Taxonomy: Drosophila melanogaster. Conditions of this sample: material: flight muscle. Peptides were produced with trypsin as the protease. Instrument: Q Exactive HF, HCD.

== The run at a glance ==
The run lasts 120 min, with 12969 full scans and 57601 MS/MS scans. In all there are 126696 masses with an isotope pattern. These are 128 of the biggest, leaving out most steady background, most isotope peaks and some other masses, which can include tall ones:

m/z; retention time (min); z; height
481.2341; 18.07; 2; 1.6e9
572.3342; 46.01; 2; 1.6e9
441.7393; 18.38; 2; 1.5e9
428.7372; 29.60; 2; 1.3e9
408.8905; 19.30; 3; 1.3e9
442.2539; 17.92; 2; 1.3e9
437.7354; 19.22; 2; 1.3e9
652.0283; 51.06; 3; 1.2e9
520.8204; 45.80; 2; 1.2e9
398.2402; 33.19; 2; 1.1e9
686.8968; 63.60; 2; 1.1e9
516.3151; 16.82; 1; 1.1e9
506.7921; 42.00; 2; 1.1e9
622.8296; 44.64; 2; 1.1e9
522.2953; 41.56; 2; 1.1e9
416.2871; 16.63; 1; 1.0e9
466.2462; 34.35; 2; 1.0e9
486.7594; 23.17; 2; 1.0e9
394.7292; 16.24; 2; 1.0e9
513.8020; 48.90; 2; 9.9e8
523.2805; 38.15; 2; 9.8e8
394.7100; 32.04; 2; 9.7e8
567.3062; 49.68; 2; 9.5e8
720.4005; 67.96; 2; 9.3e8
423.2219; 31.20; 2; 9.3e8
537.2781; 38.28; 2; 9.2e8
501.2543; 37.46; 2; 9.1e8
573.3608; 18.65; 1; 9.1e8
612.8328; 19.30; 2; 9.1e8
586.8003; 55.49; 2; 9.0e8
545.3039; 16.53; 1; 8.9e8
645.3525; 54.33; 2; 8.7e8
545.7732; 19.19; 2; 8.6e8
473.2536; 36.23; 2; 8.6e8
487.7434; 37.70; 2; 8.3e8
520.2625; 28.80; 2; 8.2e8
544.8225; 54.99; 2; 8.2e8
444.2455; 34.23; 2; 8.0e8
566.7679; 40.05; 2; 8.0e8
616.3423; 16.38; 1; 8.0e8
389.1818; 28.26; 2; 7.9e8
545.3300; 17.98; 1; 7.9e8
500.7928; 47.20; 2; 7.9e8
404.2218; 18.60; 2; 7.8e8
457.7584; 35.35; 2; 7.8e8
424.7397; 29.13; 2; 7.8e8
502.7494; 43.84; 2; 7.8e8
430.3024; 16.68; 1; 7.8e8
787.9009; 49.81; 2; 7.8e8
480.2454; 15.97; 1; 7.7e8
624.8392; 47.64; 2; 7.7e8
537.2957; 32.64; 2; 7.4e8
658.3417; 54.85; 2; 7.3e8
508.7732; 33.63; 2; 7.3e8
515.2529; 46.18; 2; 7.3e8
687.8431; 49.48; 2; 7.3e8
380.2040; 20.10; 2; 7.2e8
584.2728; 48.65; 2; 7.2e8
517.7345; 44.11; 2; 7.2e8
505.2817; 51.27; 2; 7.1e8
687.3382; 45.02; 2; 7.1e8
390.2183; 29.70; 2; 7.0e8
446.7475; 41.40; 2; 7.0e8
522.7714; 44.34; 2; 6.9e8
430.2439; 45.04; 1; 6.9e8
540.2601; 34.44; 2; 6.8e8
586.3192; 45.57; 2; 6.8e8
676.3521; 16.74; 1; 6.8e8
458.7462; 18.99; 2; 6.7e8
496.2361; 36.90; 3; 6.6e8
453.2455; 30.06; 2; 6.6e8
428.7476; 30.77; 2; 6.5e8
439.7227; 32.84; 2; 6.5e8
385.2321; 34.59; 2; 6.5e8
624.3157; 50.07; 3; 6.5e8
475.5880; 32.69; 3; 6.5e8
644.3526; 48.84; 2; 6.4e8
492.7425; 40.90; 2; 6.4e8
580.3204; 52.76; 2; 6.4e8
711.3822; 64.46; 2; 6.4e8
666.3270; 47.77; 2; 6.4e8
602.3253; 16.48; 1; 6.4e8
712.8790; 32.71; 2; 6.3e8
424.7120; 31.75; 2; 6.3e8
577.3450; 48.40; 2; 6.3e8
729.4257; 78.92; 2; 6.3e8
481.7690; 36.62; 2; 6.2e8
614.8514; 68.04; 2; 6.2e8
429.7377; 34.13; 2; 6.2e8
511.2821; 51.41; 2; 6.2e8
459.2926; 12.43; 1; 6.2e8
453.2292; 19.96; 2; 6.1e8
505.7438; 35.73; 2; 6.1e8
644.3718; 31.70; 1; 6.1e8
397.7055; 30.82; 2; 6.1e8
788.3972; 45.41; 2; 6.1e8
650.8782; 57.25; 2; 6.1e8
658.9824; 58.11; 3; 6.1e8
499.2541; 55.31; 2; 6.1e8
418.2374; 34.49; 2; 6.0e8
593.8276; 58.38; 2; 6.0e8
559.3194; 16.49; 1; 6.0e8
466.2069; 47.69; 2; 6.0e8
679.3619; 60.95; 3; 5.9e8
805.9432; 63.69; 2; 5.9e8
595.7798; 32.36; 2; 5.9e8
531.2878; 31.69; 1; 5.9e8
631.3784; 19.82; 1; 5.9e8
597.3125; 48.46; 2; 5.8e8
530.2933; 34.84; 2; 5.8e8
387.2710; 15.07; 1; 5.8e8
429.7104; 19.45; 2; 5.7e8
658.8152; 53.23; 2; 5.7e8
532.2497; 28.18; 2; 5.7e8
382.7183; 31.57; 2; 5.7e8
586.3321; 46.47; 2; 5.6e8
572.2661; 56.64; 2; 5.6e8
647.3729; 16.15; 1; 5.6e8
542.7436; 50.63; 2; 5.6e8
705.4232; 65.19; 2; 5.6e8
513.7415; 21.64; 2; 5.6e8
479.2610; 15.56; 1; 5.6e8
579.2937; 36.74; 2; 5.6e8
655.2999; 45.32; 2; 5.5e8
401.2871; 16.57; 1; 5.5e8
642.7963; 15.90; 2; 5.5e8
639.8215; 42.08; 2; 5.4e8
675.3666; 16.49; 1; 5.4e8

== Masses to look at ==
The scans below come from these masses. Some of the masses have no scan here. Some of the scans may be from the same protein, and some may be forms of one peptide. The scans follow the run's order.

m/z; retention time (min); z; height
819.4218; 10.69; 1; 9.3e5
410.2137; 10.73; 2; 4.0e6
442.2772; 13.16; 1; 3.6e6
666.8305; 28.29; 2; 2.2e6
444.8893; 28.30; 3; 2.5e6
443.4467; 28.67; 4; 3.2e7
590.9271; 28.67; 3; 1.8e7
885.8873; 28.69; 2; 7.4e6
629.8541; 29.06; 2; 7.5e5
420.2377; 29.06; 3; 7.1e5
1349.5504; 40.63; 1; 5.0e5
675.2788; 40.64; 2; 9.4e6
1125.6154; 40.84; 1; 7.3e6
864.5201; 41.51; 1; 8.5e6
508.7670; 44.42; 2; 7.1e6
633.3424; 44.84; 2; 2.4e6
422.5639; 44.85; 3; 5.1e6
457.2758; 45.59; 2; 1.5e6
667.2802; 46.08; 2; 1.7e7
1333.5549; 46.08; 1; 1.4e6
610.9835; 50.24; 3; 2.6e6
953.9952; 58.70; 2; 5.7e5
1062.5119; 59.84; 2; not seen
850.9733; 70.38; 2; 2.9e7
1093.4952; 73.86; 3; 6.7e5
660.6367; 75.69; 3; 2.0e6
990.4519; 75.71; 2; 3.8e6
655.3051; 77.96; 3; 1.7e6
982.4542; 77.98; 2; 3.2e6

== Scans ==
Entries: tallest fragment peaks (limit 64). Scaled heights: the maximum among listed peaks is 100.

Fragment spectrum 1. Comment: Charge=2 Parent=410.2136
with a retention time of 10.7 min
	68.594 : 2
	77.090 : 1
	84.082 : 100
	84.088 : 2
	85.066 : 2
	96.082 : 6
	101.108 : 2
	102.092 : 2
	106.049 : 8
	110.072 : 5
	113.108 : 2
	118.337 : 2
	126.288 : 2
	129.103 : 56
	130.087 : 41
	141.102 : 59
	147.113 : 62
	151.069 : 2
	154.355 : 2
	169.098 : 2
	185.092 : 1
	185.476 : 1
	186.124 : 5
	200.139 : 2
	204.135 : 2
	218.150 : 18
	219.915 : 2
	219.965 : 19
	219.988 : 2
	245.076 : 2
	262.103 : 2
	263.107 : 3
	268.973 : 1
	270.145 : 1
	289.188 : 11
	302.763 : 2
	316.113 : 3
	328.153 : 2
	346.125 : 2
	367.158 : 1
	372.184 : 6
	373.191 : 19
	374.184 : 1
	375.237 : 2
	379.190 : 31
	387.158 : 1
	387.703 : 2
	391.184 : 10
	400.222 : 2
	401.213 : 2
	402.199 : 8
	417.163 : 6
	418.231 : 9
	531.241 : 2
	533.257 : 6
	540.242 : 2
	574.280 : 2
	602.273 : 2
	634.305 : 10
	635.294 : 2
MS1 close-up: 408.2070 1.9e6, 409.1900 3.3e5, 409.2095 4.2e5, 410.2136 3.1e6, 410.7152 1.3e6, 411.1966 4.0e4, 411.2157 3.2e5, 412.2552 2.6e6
Proposed peptide: KADSAEAK (probable)
From: Gp150, isoform D (Gp150, Q8MLT4)
What each peak is:
84.082  K-NH3 immonium
101.108  a1
129.103  y1-H2O
130.087  y1-NH3
147.113  y1
200.139  b2
218.150  y2
328.153  b7-H2O^2+
400.222  y4-H2O
401.213  parent-H2O^2+
402.199  b4
418.231  y4
574.280  a6
602.273  b6

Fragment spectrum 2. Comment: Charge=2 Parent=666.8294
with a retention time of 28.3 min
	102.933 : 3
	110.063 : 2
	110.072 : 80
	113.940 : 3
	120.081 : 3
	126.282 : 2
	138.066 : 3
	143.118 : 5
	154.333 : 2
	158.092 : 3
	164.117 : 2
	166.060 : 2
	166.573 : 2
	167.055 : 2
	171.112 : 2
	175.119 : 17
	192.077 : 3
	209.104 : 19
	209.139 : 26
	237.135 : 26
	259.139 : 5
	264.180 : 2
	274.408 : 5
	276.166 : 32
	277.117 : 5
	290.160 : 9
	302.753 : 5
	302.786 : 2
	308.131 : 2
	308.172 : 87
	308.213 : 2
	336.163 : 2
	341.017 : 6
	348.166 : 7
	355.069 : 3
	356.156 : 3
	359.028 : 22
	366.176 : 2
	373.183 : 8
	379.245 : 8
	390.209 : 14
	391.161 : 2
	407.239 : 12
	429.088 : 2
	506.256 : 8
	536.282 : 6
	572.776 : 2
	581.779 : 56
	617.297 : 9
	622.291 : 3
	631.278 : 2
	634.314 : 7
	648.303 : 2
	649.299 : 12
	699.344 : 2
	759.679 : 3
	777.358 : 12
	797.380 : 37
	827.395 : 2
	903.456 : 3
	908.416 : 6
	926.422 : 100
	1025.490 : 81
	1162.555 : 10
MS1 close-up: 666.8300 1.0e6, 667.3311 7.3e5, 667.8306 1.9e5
Proposed peptide: VAHVEYQTETR (secure)
From: Elongation factor Tu (mEFTu1, A1Z9E3)
What each peak is:
110.072  H immonium
143.118  a2
158.092  y1-NH3
171.112  b2
175.119  y1
209.104  internal-AH
209.139  internal-HV-CO
237.135  internal-HV
259.139  y2-NH3
276.166  y2
290.160  b3-H2O
308.172  b3
348.166  internal-HVE-H2O
366.176  internal-HVE
379.245  a4
407.239  b4
506.256  y4
536.282  b5
572.776  y9-H2O^2+
581.779  y9^2+
617.297  y10^2+
634.314  y5
699.344  b6
797.380  y6
827.395  b7
908.416  y7-H2O
926.422  y7
1025.490  y8
1162.555  y9

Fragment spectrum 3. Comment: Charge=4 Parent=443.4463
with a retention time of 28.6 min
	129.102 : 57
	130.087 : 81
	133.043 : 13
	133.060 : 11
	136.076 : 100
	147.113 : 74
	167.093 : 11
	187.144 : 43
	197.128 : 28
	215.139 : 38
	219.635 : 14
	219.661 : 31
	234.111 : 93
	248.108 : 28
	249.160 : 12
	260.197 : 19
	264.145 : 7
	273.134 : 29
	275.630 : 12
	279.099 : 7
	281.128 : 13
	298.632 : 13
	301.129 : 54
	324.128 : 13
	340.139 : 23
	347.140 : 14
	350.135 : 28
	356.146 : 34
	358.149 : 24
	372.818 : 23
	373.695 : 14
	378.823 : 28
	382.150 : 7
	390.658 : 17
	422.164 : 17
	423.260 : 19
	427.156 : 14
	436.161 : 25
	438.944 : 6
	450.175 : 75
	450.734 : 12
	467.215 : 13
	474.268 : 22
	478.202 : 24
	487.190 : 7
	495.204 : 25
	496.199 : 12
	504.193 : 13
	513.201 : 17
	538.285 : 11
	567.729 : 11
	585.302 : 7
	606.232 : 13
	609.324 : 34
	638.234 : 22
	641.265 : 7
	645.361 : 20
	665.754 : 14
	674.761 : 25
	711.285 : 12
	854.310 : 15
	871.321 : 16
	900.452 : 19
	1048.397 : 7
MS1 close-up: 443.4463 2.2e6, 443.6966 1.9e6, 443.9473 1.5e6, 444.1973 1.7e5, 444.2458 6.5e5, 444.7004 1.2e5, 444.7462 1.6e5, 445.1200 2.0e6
Proposed peptide: HYGHTDC(cam)PGHADYIK (secure)
From: Elongation factor Tu (mEFTu1, A1Z9E3)
What each peak is:
129.102  y1-H2O
130.087  y1-NH3
133.043  C(cam) immonium
136.076  Y immonium
147.113  y1
248.108  b4^2+
260.197  y2
273.134  a2
279.099  internal-DY
298.632  b5^2+
301.129  b2
324.128  internal-HAD
340.139  b3-H2O
347.140  b6-H2O^2+
350.135  internal-ADY
356.146  b6^2+
358.149  b3
373.695  y6^2+
423.260  y3
427.156  b7-H2O^2+
436.161  b7^2+
438.944  parent-H2O^4+
450.175  b12^3+
450.734  y8^2+
478.202  internal-PGHAD
487.190  internal-HADY
504.193  b9-H2O^2+
513.201  b9^2+
538.285  y4
609.324  y5
641.265  internal-PGHADY
665.754  b12-H2O^2+
674.761  b12^2+
711.285  b6
871.321  b7
900.452  y8

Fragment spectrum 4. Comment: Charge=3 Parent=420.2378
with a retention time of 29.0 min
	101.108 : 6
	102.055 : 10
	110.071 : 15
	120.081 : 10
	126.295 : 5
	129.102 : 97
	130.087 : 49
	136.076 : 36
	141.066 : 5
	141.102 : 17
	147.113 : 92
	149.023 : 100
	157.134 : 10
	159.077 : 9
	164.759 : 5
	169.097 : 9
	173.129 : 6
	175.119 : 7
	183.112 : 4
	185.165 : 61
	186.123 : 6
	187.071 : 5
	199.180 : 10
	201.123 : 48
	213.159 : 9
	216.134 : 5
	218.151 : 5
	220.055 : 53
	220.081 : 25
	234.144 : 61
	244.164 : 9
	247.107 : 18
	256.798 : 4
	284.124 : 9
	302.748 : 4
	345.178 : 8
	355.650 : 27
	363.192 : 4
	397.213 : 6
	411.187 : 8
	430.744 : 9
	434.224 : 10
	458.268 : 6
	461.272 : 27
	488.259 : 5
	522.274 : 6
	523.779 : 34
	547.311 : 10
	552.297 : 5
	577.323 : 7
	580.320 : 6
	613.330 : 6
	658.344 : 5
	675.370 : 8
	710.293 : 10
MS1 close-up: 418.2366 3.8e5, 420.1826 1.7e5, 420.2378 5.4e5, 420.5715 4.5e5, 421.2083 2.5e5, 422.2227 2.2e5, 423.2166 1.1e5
Proposed peptide: VLADK(cam)QLAESK (favoured)
From: Elongation factor Tu (mEFTu1, A1Z9E3), if the peptide is right
What each peak is:
101.108  K immonium
102.055  E immonium
129.102  y1-H2O
130.087  y1-NH3
147.113  y1
185.165  a2
213.159  b2
216.134  y2-H2O
234.144  y2
345.178  y3-H2O
363.192  y3
430.744  y7^2+
434.224  y4
488.259  y8^2+
523.779  y9^2+
547.311  y5
580.320  y10^2+
658.344  y6-NH3
675.370  y6

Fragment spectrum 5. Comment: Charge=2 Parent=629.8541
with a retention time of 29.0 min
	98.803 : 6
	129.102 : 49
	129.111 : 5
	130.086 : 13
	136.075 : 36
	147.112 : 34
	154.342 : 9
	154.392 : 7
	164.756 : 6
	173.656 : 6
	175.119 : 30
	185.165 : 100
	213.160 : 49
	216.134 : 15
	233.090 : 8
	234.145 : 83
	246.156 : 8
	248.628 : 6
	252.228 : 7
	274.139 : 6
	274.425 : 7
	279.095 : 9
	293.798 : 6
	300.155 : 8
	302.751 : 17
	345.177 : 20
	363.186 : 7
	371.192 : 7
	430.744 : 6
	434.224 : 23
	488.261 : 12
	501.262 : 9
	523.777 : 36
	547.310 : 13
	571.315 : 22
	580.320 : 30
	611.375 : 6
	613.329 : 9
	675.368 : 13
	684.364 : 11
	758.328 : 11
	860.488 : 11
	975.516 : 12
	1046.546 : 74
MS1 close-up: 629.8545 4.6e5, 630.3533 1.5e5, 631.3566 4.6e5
Proposed peptide: VLADK(cam)QLAESK (favoured)
From: Elongation factor Tu (mEFTu1, A1Z9E3), if the peptide is right
What each peak is:
129.102  y1-H2O
130.086  y1-NH3
147.112  y1
185.165  a2
213.160  b2
216.134  y2-H2O
234.145  y2
300.155  internal-LAD
345.177  y3-H2O
363.186  y3
430.744  y7^2+
434.224  y4
488.261  y8^2+
523.777  y9^2+
547.310  y5
571.315  y10-H2O^2+
580.320  y10^2+
675.368  y6
860.488  y7
975.516  y8
1046.546  y9

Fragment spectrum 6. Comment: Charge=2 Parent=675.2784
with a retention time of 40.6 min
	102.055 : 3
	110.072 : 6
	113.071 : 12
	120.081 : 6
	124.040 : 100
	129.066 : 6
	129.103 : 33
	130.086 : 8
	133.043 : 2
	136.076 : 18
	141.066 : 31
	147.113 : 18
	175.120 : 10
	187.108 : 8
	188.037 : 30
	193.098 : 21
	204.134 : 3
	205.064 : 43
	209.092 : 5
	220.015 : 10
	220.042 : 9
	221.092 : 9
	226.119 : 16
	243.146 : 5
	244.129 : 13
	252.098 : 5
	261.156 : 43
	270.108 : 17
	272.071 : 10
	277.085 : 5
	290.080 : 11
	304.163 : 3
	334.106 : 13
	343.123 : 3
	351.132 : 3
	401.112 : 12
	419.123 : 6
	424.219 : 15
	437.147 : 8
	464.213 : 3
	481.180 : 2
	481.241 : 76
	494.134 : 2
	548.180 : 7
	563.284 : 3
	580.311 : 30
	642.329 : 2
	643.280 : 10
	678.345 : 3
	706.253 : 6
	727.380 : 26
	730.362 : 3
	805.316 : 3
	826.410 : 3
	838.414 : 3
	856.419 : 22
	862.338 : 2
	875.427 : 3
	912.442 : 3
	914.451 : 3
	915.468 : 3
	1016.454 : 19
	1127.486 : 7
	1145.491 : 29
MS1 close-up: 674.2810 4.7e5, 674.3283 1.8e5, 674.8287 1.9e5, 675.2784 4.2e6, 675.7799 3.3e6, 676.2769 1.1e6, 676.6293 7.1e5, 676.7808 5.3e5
Proposed peptide: GM(ox)EC(cam)EFVGYNK (secure)
From: Elongation factor Tu (mEFTu1, A1Z9E3)
What each peak is:
102.055  E immonium
120.081  F immonium
129.103  y1-H2O
130.086  y1-NH3
133.043  C(cam) immonium
136.076  Y immonium
141.066  b2-CH4SO
147.113  y1
193.098  internal-GY-CO
205.064  b2
221.092  internal-GY
243.146  y2-H2O
244.129  y2-NH3
261.156  y2
270.108  b3-CH4SO
272.071  internal-EC(cam)-H2O
277.085  internal-M(ox)E
290.080  internal-EC(cam)
334.106  b3
401.112  internal-EC(cam)E-H2O
419.123  internal-EC(cam)E
424.219  y3
437.147  internal-C(cam)EF
464.213  y4-NH3
481.241  y4
494.134  b4
563.284  y5-NH3
580.311  y5
643.280  parent-CH4SO^2+
706.253  b6-CH4SO
727.380  y6
805.316  b7-CH4SO
838.414  y7-H2O
856.419  y7
862.338  b8-CH4SO
1016.454  y8
1127.486  y9-H2O
1145.491  y9

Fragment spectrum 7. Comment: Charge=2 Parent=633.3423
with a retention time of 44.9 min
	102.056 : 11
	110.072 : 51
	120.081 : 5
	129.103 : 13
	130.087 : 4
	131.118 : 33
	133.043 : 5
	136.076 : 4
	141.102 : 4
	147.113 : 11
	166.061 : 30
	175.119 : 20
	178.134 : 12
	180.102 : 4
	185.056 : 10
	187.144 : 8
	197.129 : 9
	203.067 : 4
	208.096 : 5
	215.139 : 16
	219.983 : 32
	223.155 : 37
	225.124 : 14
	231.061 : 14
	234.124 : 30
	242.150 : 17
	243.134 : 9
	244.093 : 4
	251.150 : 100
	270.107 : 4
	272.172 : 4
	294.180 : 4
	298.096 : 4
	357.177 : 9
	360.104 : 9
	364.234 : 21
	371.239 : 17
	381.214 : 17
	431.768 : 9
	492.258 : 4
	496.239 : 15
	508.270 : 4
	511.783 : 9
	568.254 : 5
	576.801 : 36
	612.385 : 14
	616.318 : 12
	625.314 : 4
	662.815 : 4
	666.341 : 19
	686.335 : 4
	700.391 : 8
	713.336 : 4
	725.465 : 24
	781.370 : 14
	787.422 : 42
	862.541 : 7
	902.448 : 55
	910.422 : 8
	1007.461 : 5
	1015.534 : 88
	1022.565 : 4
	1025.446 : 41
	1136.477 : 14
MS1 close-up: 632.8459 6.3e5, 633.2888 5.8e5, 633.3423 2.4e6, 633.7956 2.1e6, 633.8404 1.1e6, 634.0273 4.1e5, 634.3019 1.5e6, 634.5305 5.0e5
Proposed peptide: LHLDSGHLFAR (secure)
From: MIP15314p (CG16936-RA, D2NUG2)
What each peak is:
110.072  H immonium
120.081  F immonium
175.119  y1
185.056  internal-DS-H2O
203.067  internal-DS
223.155  a2
251.150  b2
364.234  b3
508.270  y9^2+
576.801  y10^2+
700.391  y6
787.422  y7
902.448  y8
1015.534  y9
Probably co-isolated: LQDEDGIDSFK/2 at m/z 633.80, with y1 147.113, b2 242.150, y2 294.180, b3 357.177, y3 381.214, y4 496.239, y7 781.370, y8 910.422, y9 1025.446

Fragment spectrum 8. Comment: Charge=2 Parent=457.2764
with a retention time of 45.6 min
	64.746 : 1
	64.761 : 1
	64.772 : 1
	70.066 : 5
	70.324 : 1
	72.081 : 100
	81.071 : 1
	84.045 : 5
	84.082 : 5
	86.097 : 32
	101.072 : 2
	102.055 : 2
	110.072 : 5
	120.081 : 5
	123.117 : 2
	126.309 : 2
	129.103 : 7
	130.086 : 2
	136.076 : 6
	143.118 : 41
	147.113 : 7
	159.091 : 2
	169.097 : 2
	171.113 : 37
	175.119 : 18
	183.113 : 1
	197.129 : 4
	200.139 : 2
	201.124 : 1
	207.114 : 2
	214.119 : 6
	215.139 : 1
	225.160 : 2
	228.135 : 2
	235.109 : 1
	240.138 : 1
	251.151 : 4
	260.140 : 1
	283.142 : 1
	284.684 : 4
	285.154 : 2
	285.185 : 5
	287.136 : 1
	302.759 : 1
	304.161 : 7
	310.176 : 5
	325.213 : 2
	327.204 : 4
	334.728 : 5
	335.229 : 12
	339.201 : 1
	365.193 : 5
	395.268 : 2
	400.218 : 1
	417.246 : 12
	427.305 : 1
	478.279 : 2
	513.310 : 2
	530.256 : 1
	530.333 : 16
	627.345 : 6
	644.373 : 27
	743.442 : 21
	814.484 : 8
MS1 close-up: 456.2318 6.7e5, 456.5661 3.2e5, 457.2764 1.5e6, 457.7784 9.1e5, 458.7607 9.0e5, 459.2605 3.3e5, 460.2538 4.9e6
Proposed peptide: VAVNLLER (secure)
From: Endoplasmic reticulum junction formation protein lunapark (Lnpk, Q7K2N0)
What each peak is:
72.081  V immonium
84.045  E-H2O immonium
86.097  L/I immonium
102.055  E immonium
143.118  a2
171.113  b2
175.119  y1
200.139  internal-NL-CO
214.119  internal-VN
228.135  internal-NL
285.154  internal-AVN
287.136  y2-NH3
304.161  y2
327.204  internal-VNL
400.218  y3-NH3
417.246  y3
530.333  y4
627.345  y5-NH3
644.373  y5
743.442  y6
814.484  y7

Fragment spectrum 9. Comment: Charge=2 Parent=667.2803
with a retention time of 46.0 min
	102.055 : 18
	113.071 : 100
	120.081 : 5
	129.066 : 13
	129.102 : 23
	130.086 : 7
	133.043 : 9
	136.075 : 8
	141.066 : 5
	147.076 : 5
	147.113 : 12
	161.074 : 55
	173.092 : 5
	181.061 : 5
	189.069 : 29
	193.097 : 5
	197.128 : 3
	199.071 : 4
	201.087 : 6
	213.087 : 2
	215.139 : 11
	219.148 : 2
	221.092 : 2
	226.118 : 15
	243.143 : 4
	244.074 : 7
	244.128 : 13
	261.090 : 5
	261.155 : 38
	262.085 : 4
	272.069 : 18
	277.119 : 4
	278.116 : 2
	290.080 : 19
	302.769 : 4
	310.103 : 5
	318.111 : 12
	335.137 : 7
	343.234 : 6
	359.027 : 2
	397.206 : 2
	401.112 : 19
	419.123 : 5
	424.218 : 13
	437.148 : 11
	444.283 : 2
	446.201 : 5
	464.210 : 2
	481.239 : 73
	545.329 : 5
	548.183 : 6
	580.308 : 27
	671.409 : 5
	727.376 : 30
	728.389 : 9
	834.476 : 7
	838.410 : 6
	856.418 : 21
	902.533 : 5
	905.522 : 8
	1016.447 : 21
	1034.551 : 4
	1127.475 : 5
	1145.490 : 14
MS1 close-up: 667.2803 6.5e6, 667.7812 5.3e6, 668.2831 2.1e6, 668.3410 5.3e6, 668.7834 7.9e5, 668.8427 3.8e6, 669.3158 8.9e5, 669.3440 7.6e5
Against scan 6, the neutral mass is about 16.00 Da lighter. Recurring here: scan 6's y2, y3, y4, y5, y6, y7, y8 and y9. Moved by the same mass: scan 6's b2 to 189.069, b3 to 318.111.
Proposed peptide: GMEC(cam)EFVGYNK (secure)
From: Elongation factor Tu (mEFTu1, A1Z9E3)
What each peak is:
102.055  E immonium
120.081  F immonium
129.102  y1-H2O
130.086  y1-NH3
133.043  C(cam) immonium
136.075  Y immonium
147.113  y1
161.074  a2
189.069  b2
193.097  internal-GY-CO
221.092  internal-GY
243.143  y2-H2O
244.128  y2-NH3
261.090  internal-ME
261.155  y2
262.085  internal-EC(cam)-CO
272.069  internal-EC(cam)-H2O
277.119  internal-EF
278.116  internal-YN
290.080  internal-EC(cam)
318.111  b3
335.137  internal-GYN
401.112  internal-EC(cam)E-H2O
419.123  internal-EC(cam)E
424.218  y3
437.148  internal-C(cam)EF
464.210  y4-NH3
481.239  y4
580.308  y5
727.376  y6
838.410  y7-H2O
856.418  y7
1016.447  y8
1127.475  y9-H2O
1145.490  y9

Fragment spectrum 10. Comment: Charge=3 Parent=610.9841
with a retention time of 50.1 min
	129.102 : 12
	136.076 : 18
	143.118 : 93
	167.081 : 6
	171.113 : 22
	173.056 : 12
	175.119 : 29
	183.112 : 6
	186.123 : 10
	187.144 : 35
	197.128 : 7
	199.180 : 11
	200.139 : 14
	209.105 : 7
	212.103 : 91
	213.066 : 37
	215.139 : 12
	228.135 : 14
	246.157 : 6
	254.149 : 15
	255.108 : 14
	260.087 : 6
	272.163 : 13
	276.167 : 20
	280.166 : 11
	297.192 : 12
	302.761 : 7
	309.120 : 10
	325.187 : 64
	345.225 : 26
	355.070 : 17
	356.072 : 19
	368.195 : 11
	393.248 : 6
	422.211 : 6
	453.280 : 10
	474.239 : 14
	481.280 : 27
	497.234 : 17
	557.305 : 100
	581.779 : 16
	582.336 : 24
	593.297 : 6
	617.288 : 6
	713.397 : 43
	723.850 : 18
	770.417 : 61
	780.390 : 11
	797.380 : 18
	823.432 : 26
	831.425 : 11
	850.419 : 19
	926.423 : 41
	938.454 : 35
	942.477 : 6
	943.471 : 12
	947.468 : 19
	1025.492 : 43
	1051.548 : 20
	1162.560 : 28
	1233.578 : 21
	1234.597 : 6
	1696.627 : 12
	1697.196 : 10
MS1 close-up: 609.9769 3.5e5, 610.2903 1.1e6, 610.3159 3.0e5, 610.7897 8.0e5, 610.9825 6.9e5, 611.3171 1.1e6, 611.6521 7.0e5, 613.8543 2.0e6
Relative to scan 2, this peptide measures about 498.29 Da heavier. Recurring here: that scan's y1, y2, y6, y7, y8, y9, y9^2+ and y10^2+.
Proposed peptide: GITINVAHVEYQTETR (secure)
From: Elongation factor Tu (mEFTu1, A1Z9E3)
What each peak is:
136.076  Y immonium
143.118  a2
171.113  b2
175.119  y1
254.149  b3-H2O
272.163  b3
276.167  y2
481.280  b5-H2O
581.779  y9^2+
617.288  y10^2+
723.850  y12^2+
780.390  y13^2+
797.380  y6
926.423  y7
1025.492  y8
1162.560  y9
1233.578  y10

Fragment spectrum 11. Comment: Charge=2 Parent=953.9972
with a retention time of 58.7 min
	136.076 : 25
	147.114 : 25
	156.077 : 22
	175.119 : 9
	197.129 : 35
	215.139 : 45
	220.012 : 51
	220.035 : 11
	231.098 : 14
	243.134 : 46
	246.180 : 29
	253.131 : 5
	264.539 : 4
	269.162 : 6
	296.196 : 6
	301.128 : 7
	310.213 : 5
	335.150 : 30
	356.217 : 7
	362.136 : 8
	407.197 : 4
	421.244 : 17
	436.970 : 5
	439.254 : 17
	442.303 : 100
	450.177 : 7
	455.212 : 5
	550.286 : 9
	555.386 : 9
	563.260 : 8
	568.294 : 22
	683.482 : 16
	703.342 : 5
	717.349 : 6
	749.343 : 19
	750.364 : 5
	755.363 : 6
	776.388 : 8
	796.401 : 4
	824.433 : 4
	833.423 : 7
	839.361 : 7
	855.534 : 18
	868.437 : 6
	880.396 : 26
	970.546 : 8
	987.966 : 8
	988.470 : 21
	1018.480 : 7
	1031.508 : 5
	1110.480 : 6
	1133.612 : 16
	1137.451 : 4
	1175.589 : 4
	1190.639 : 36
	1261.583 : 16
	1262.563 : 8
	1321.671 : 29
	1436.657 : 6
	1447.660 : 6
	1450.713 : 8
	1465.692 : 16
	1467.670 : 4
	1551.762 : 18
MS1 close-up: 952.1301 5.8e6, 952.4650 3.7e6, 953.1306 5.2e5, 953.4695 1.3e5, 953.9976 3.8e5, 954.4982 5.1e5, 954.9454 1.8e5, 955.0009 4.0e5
Proposed peptide: ELLTEMGYDGDKIPVVK (secure)
From: Elongation factor Tu (mEFTu1, A1Z9E3)
What each peak is:
136.076  Y immonium
147.114  y1
197.129  internal-PV
215.139  a2
231.098  internal-TE
243.134  b2
246.180  y2
296.196  internal-PVV
310.213  internal-IPV
356.217  b3
362.136  internal-TEM
439.254  b4-H2O
442.303  y4
555.386  y5
568.294  b5-H2O
683.482  y6
717.349  b6
776.388  y14^2+
824.433  y15-NH3^2+
855.534  y8
970.546  y9
1133.612  y10
1190.639  y11
1321.671  y12
1447.660  b13-H2O
1450.713  y13
1465.692  b13
1551.762  y14

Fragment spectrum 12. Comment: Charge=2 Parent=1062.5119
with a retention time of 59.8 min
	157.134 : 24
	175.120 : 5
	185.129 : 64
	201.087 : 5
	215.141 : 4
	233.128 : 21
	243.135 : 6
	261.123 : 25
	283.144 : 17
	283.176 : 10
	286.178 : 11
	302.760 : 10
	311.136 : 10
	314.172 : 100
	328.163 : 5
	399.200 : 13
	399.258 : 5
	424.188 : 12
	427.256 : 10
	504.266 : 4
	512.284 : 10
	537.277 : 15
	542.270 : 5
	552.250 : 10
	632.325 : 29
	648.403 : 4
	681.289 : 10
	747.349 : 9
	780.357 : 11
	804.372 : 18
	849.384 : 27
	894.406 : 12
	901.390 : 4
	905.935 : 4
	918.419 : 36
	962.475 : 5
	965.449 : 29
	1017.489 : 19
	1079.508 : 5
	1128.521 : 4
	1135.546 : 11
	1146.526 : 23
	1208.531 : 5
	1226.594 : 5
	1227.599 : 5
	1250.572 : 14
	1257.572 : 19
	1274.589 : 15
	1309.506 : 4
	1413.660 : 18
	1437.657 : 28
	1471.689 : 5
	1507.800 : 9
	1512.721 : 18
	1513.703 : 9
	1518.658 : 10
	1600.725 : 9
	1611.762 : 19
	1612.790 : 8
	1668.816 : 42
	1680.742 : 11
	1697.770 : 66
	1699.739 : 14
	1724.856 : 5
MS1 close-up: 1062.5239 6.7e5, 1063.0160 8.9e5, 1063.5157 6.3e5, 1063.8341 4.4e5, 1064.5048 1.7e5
Proposed peptide: LAELPYYQEVNGDGADELK (secure)
From: MIP15314p (CG16936-RA, D2NUG2)
What each peak is:
157.134  a2
185.129  b2
201.087  internal-AE
215.141  internal-EL-CO
233.128  internal-PY-CO
243.135  internal-EL
261.123  internal-PY
286.178  a3
314.172  b3
399.258  a4
424.188  internal-PYY
427.256  b4
504.266  y4
552.250  internal-PYYQ
632.325  y6
681.289  internal-PYYQE
747.349  y7
780.357  internal-PYYQEV
804.372  y8
849.384  y15^2+
901.390  y9-NH3
905.935  y16^2+
918.419  y9
1017.489  y10
1128.521  y11-H2O
1146.526  y11
1257.572  y12-NH3
1274.589  y12
1437.657  y13
1600.725  y14
1680.742  y15-NH3
1697.770  y15

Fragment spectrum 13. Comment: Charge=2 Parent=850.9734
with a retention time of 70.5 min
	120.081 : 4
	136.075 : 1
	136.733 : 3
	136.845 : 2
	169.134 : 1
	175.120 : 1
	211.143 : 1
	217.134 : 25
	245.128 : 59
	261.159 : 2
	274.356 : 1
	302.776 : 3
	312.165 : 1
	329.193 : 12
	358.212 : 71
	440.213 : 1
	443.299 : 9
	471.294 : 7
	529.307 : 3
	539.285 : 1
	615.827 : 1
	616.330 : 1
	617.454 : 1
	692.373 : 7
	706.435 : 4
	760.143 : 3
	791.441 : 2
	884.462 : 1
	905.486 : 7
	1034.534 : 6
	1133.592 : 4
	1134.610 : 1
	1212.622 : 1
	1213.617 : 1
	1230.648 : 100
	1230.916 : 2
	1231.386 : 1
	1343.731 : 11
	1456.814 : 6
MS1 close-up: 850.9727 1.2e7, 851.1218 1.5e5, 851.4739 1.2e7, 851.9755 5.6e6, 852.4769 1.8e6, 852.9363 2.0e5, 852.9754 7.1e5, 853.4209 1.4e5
Proposed peptide: PFLLPVENVYSIPGR (secure)
From: Elongation factor Tu (mEFTu1, A1Z9E3)
What each peak is:
120.081  F immonium
136.075  Y immonium
175.120  y1
211.143  internal-LP
217.134  a2
245.128  b2
261.159  internal-FL
312.165  y3-NH3
329.193  y3
358.212  b3
440.213  internal-PVEN
443.299  a4
471.294  b4
529.307  y5
539.285  internal-PVENV
615.827  y11^2+
616.330  y11^2+ 13C
692.373  y6
791.441  y7
905.486  y8
1034.534  y9
1133.592  y10
1213.617  y11-NH3
1230.648  y11
1343.731  y12
1456.814  y13

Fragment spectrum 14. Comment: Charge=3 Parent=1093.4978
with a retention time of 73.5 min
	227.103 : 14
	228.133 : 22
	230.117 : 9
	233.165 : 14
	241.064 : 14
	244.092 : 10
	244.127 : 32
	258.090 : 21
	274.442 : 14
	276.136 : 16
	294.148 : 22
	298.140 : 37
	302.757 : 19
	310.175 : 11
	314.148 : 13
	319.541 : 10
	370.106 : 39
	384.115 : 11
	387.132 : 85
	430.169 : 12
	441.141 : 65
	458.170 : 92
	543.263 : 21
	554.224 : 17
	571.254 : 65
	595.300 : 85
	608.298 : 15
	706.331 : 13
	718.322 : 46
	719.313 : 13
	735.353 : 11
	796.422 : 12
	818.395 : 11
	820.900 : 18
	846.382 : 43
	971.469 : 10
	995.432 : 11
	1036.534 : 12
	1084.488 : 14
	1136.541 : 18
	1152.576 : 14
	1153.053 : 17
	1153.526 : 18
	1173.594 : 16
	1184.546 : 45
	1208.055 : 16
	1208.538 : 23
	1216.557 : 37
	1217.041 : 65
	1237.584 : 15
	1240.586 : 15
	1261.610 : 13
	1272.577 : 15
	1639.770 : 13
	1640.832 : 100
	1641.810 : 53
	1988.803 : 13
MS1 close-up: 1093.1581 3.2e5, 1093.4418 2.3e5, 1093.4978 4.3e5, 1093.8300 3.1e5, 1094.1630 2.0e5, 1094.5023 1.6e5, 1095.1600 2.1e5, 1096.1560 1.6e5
Proposed peptide: unassigned

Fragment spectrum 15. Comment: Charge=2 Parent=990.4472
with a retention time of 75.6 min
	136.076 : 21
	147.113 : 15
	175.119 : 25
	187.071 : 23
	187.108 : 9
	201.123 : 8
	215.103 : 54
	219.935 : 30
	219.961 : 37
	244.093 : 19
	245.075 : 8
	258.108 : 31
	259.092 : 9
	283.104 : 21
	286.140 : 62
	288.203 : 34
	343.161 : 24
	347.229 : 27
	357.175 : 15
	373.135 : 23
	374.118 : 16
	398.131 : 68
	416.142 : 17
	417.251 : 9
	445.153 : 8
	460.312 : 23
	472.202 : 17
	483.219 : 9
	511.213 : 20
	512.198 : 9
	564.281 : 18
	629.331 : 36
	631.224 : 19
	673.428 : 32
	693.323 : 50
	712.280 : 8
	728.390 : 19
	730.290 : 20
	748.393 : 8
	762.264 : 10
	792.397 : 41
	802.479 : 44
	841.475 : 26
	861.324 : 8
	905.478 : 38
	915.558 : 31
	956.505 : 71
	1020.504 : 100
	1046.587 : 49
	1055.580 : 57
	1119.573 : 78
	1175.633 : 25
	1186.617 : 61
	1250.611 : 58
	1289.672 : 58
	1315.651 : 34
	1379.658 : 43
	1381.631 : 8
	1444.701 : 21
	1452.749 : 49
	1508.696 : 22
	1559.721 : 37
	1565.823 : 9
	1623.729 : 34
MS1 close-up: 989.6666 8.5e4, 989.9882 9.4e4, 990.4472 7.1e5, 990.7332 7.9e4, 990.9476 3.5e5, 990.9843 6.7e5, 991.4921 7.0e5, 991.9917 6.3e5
Proposed peptide: VDAADEEMVDLVEM(ox)EIR (secure)
From: Elongation factor Tu (mEFTu1, A1Z9E3)
What each peak is:
175.119  y1
187.108  a2
215.103  b2
258.108  internal-DAA
286.140  b3
288.203  y2
357.175  b4
373.135  internal-DAAD
374.118  internal-DEE
417.251  y3
445.153  internal-ADEE
472.202  b5
564.281  y4
629.331  y5-CH4SO
693.323  y5
712.280  b7-H2O
728.390  y6-CH4SO
730.290  b7
792.397  y6
841.475  y7-CH4SO
861.324  b8
905.478  y7
956.505  y8-CH4SO
1020.504  y8
1055.580  y9-CH4SO
1119.573  y9
1186.617  y10-CH4SO
1250.611  y10
1315.651  y11-CH4SO
1379.658  y11
1444.701  y12-CH4SO
1508.696  y12
1559.721  y13-CH4SO
1623.729  y13
Probably co-isolated: EGNDLYNEMIEGGVISLK/2 at m/z 990.99, with y1 147.113, b2 187.071, y3 347.229, b4 416.142, y4 460.312, y7 673.428, y10 1046.587, y11 1175.633, y12 1289.672, y13 1452.749, y14 1565.823

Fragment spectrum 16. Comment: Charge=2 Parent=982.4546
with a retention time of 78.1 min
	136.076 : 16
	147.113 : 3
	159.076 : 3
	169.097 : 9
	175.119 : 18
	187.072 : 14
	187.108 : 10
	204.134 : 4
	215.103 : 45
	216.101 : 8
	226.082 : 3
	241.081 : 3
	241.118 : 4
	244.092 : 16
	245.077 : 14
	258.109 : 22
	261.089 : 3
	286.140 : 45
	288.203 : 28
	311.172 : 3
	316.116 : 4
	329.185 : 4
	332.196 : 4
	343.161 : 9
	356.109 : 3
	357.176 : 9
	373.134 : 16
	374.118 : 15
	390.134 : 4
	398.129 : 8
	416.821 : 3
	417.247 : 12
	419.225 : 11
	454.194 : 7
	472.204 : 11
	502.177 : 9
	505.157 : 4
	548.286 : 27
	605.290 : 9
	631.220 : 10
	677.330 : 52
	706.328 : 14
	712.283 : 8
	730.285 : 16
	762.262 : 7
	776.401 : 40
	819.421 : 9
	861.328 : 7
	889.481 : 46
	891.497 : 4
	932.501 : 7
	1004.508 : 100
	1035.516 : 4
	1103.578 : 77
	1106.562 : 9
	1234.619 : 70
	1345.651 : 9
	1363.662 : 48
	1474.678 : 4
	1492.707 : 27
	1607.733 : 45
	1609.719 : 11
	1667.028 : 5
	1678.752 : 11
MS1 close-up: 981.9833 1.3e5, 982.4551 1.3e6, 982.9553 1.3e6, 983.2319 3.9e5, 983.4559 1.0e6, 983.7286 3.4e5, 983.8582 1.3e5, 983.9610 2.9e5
Compared with scan 15, the neutral mass is about 15.99 Da lighter. The peaks in common include that scan's b3, b4, b5, b7, b8, y1, y2 and y3. Shifted by that mass: that scan's y4 to 548.286, y5 to 677.330, y6 to 776.401, y7 to 889.481, y8 to 1004.508.
Proposed peptide: VDAADEEMVDLVEMEIR (secure)
From: Elongation factor Tu (mEFTu1, A1Z9E3)
What each peak is:
159.076  internal-DA-CO
175.119  y1
187.072  internal-DA
187.108  a2
215.103  b2
245.077  internal-DE
258.109  internal-DAA
261.089  internal-EM
286.140  b3
288.203  y2
316.116  internal-ADE
356.109  internal-DEE-H2O
357.176  b4
373.134  internal-DAAD
374.118  internal-DEE
390.134  internal-EEM
417.247  y3
454.194  b5-H2O
472.204  b5
505.157  internal-DEEM
548.286  y4
677.330  y5
712.283  b7-H2O
730.285  b7
776.401  y6
861.328  b8
889.481  y7
1004.508  y8
1103.578  y9
1234.619  y10
1345.651  y11-H2O
1363.662  y11
1474.678  y12-H2O
1492.707  y12
1607.733  y13
1678.752  y14

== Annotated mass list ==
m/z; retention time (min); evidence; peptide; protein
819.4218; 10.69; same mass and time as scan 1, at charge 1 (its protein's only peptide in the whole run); KADSAEAK; Gp150 (rests on one peptide)
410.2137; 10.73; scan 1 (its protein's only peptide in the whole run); KADSAEAK; Gp150 (rests on one peptide)
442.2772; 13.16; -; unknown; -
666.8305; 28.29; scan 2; VAHVEYQTETR; mEFTu1
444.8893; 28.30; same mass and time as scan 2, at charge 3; VAHVEYQTETR; mEFTu1
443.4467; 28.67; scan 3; HYGHTDC(cam)PGHADYIK; mEFTu1
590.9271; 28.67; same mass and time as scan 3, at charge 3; HYGHTDC(cam)PGHADYIK; mEFTu1
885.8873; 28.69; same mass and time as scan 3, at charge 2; HYGHTDC(cam)PGHADYIK; mEFTu1
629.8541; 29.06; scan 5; VLADK(cam)QLAESK (uncertain); mEFTu1, if the peptide is right
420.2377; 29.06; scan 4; VLADK(cam)QLAESK (uncertain); mEFTu1, if the peptide is right
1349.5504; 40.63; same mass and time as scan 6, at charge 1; GM(ox)EC(cam)EFVGYNK; mEFTu1
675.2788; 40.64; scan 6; GM(ox)EC(cam)EFVGYNK; mEFTu1
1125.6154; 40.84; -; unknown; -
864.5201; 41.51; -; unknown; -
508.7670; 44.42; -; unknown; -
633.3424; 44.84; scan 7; LHLDSGHLFAR; MIP15314p (D2NUG2)
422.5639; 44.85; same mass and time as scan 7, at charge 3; LHLDSGHLFAR; MIP15314p (D2NUG2)
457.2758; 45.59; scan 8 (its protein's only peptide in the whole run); VAVNLLER; Lnpk (rests on one peptide)
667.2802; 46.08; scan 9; GMEC(cam)EFVGYNK; mEFTu1
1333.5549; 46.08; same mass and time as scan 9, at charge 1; GMEC(cam)EFVGYNK; mEFTu1
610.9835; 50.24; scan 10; GITINVAHVEYQTETR; mEFTu1
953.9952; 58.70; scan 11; ELLTEMGYDGDKIPVVK; mEFTu1
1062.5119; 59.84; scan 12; LAELPYYQEVNGDGADELK; MIP15314p (D2NUG2)
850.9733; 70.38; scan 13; PFLLPVENVYSIPGR; mEFTu1
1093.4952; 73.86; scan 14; unknown; -
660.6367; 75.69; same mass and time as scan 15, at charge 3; VDAADEEMVDLVEM(ox)EIR; mEFTu1
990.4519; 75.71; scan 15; VDAADEEMVDLVEM(ox)EIR; mEFTu1
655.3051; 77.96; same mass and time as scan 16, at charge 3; VDAADEEMVDLVEMEIR; mEFTu1
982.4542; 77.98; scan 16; VDAADEEMVDLVEMEIR; mEFTu1

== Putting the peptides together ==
- Scans 2, 3, 6, 9, 10, 11, 13, 15 and 16: 7 peptides of Elongation factor Tu (mEFTu1, A1Z9E3). These scans cover residues 130-160, 208-241, 281-295 and 311-321 of its 489 residues. Scans 4 and 5 may belong here too.
- Scans 7 and 12: 2 peptides of MIP15314p (CG16936-RA, D2NUG2). These scans cover residues 118-128 and 209-227 of its 240 residues.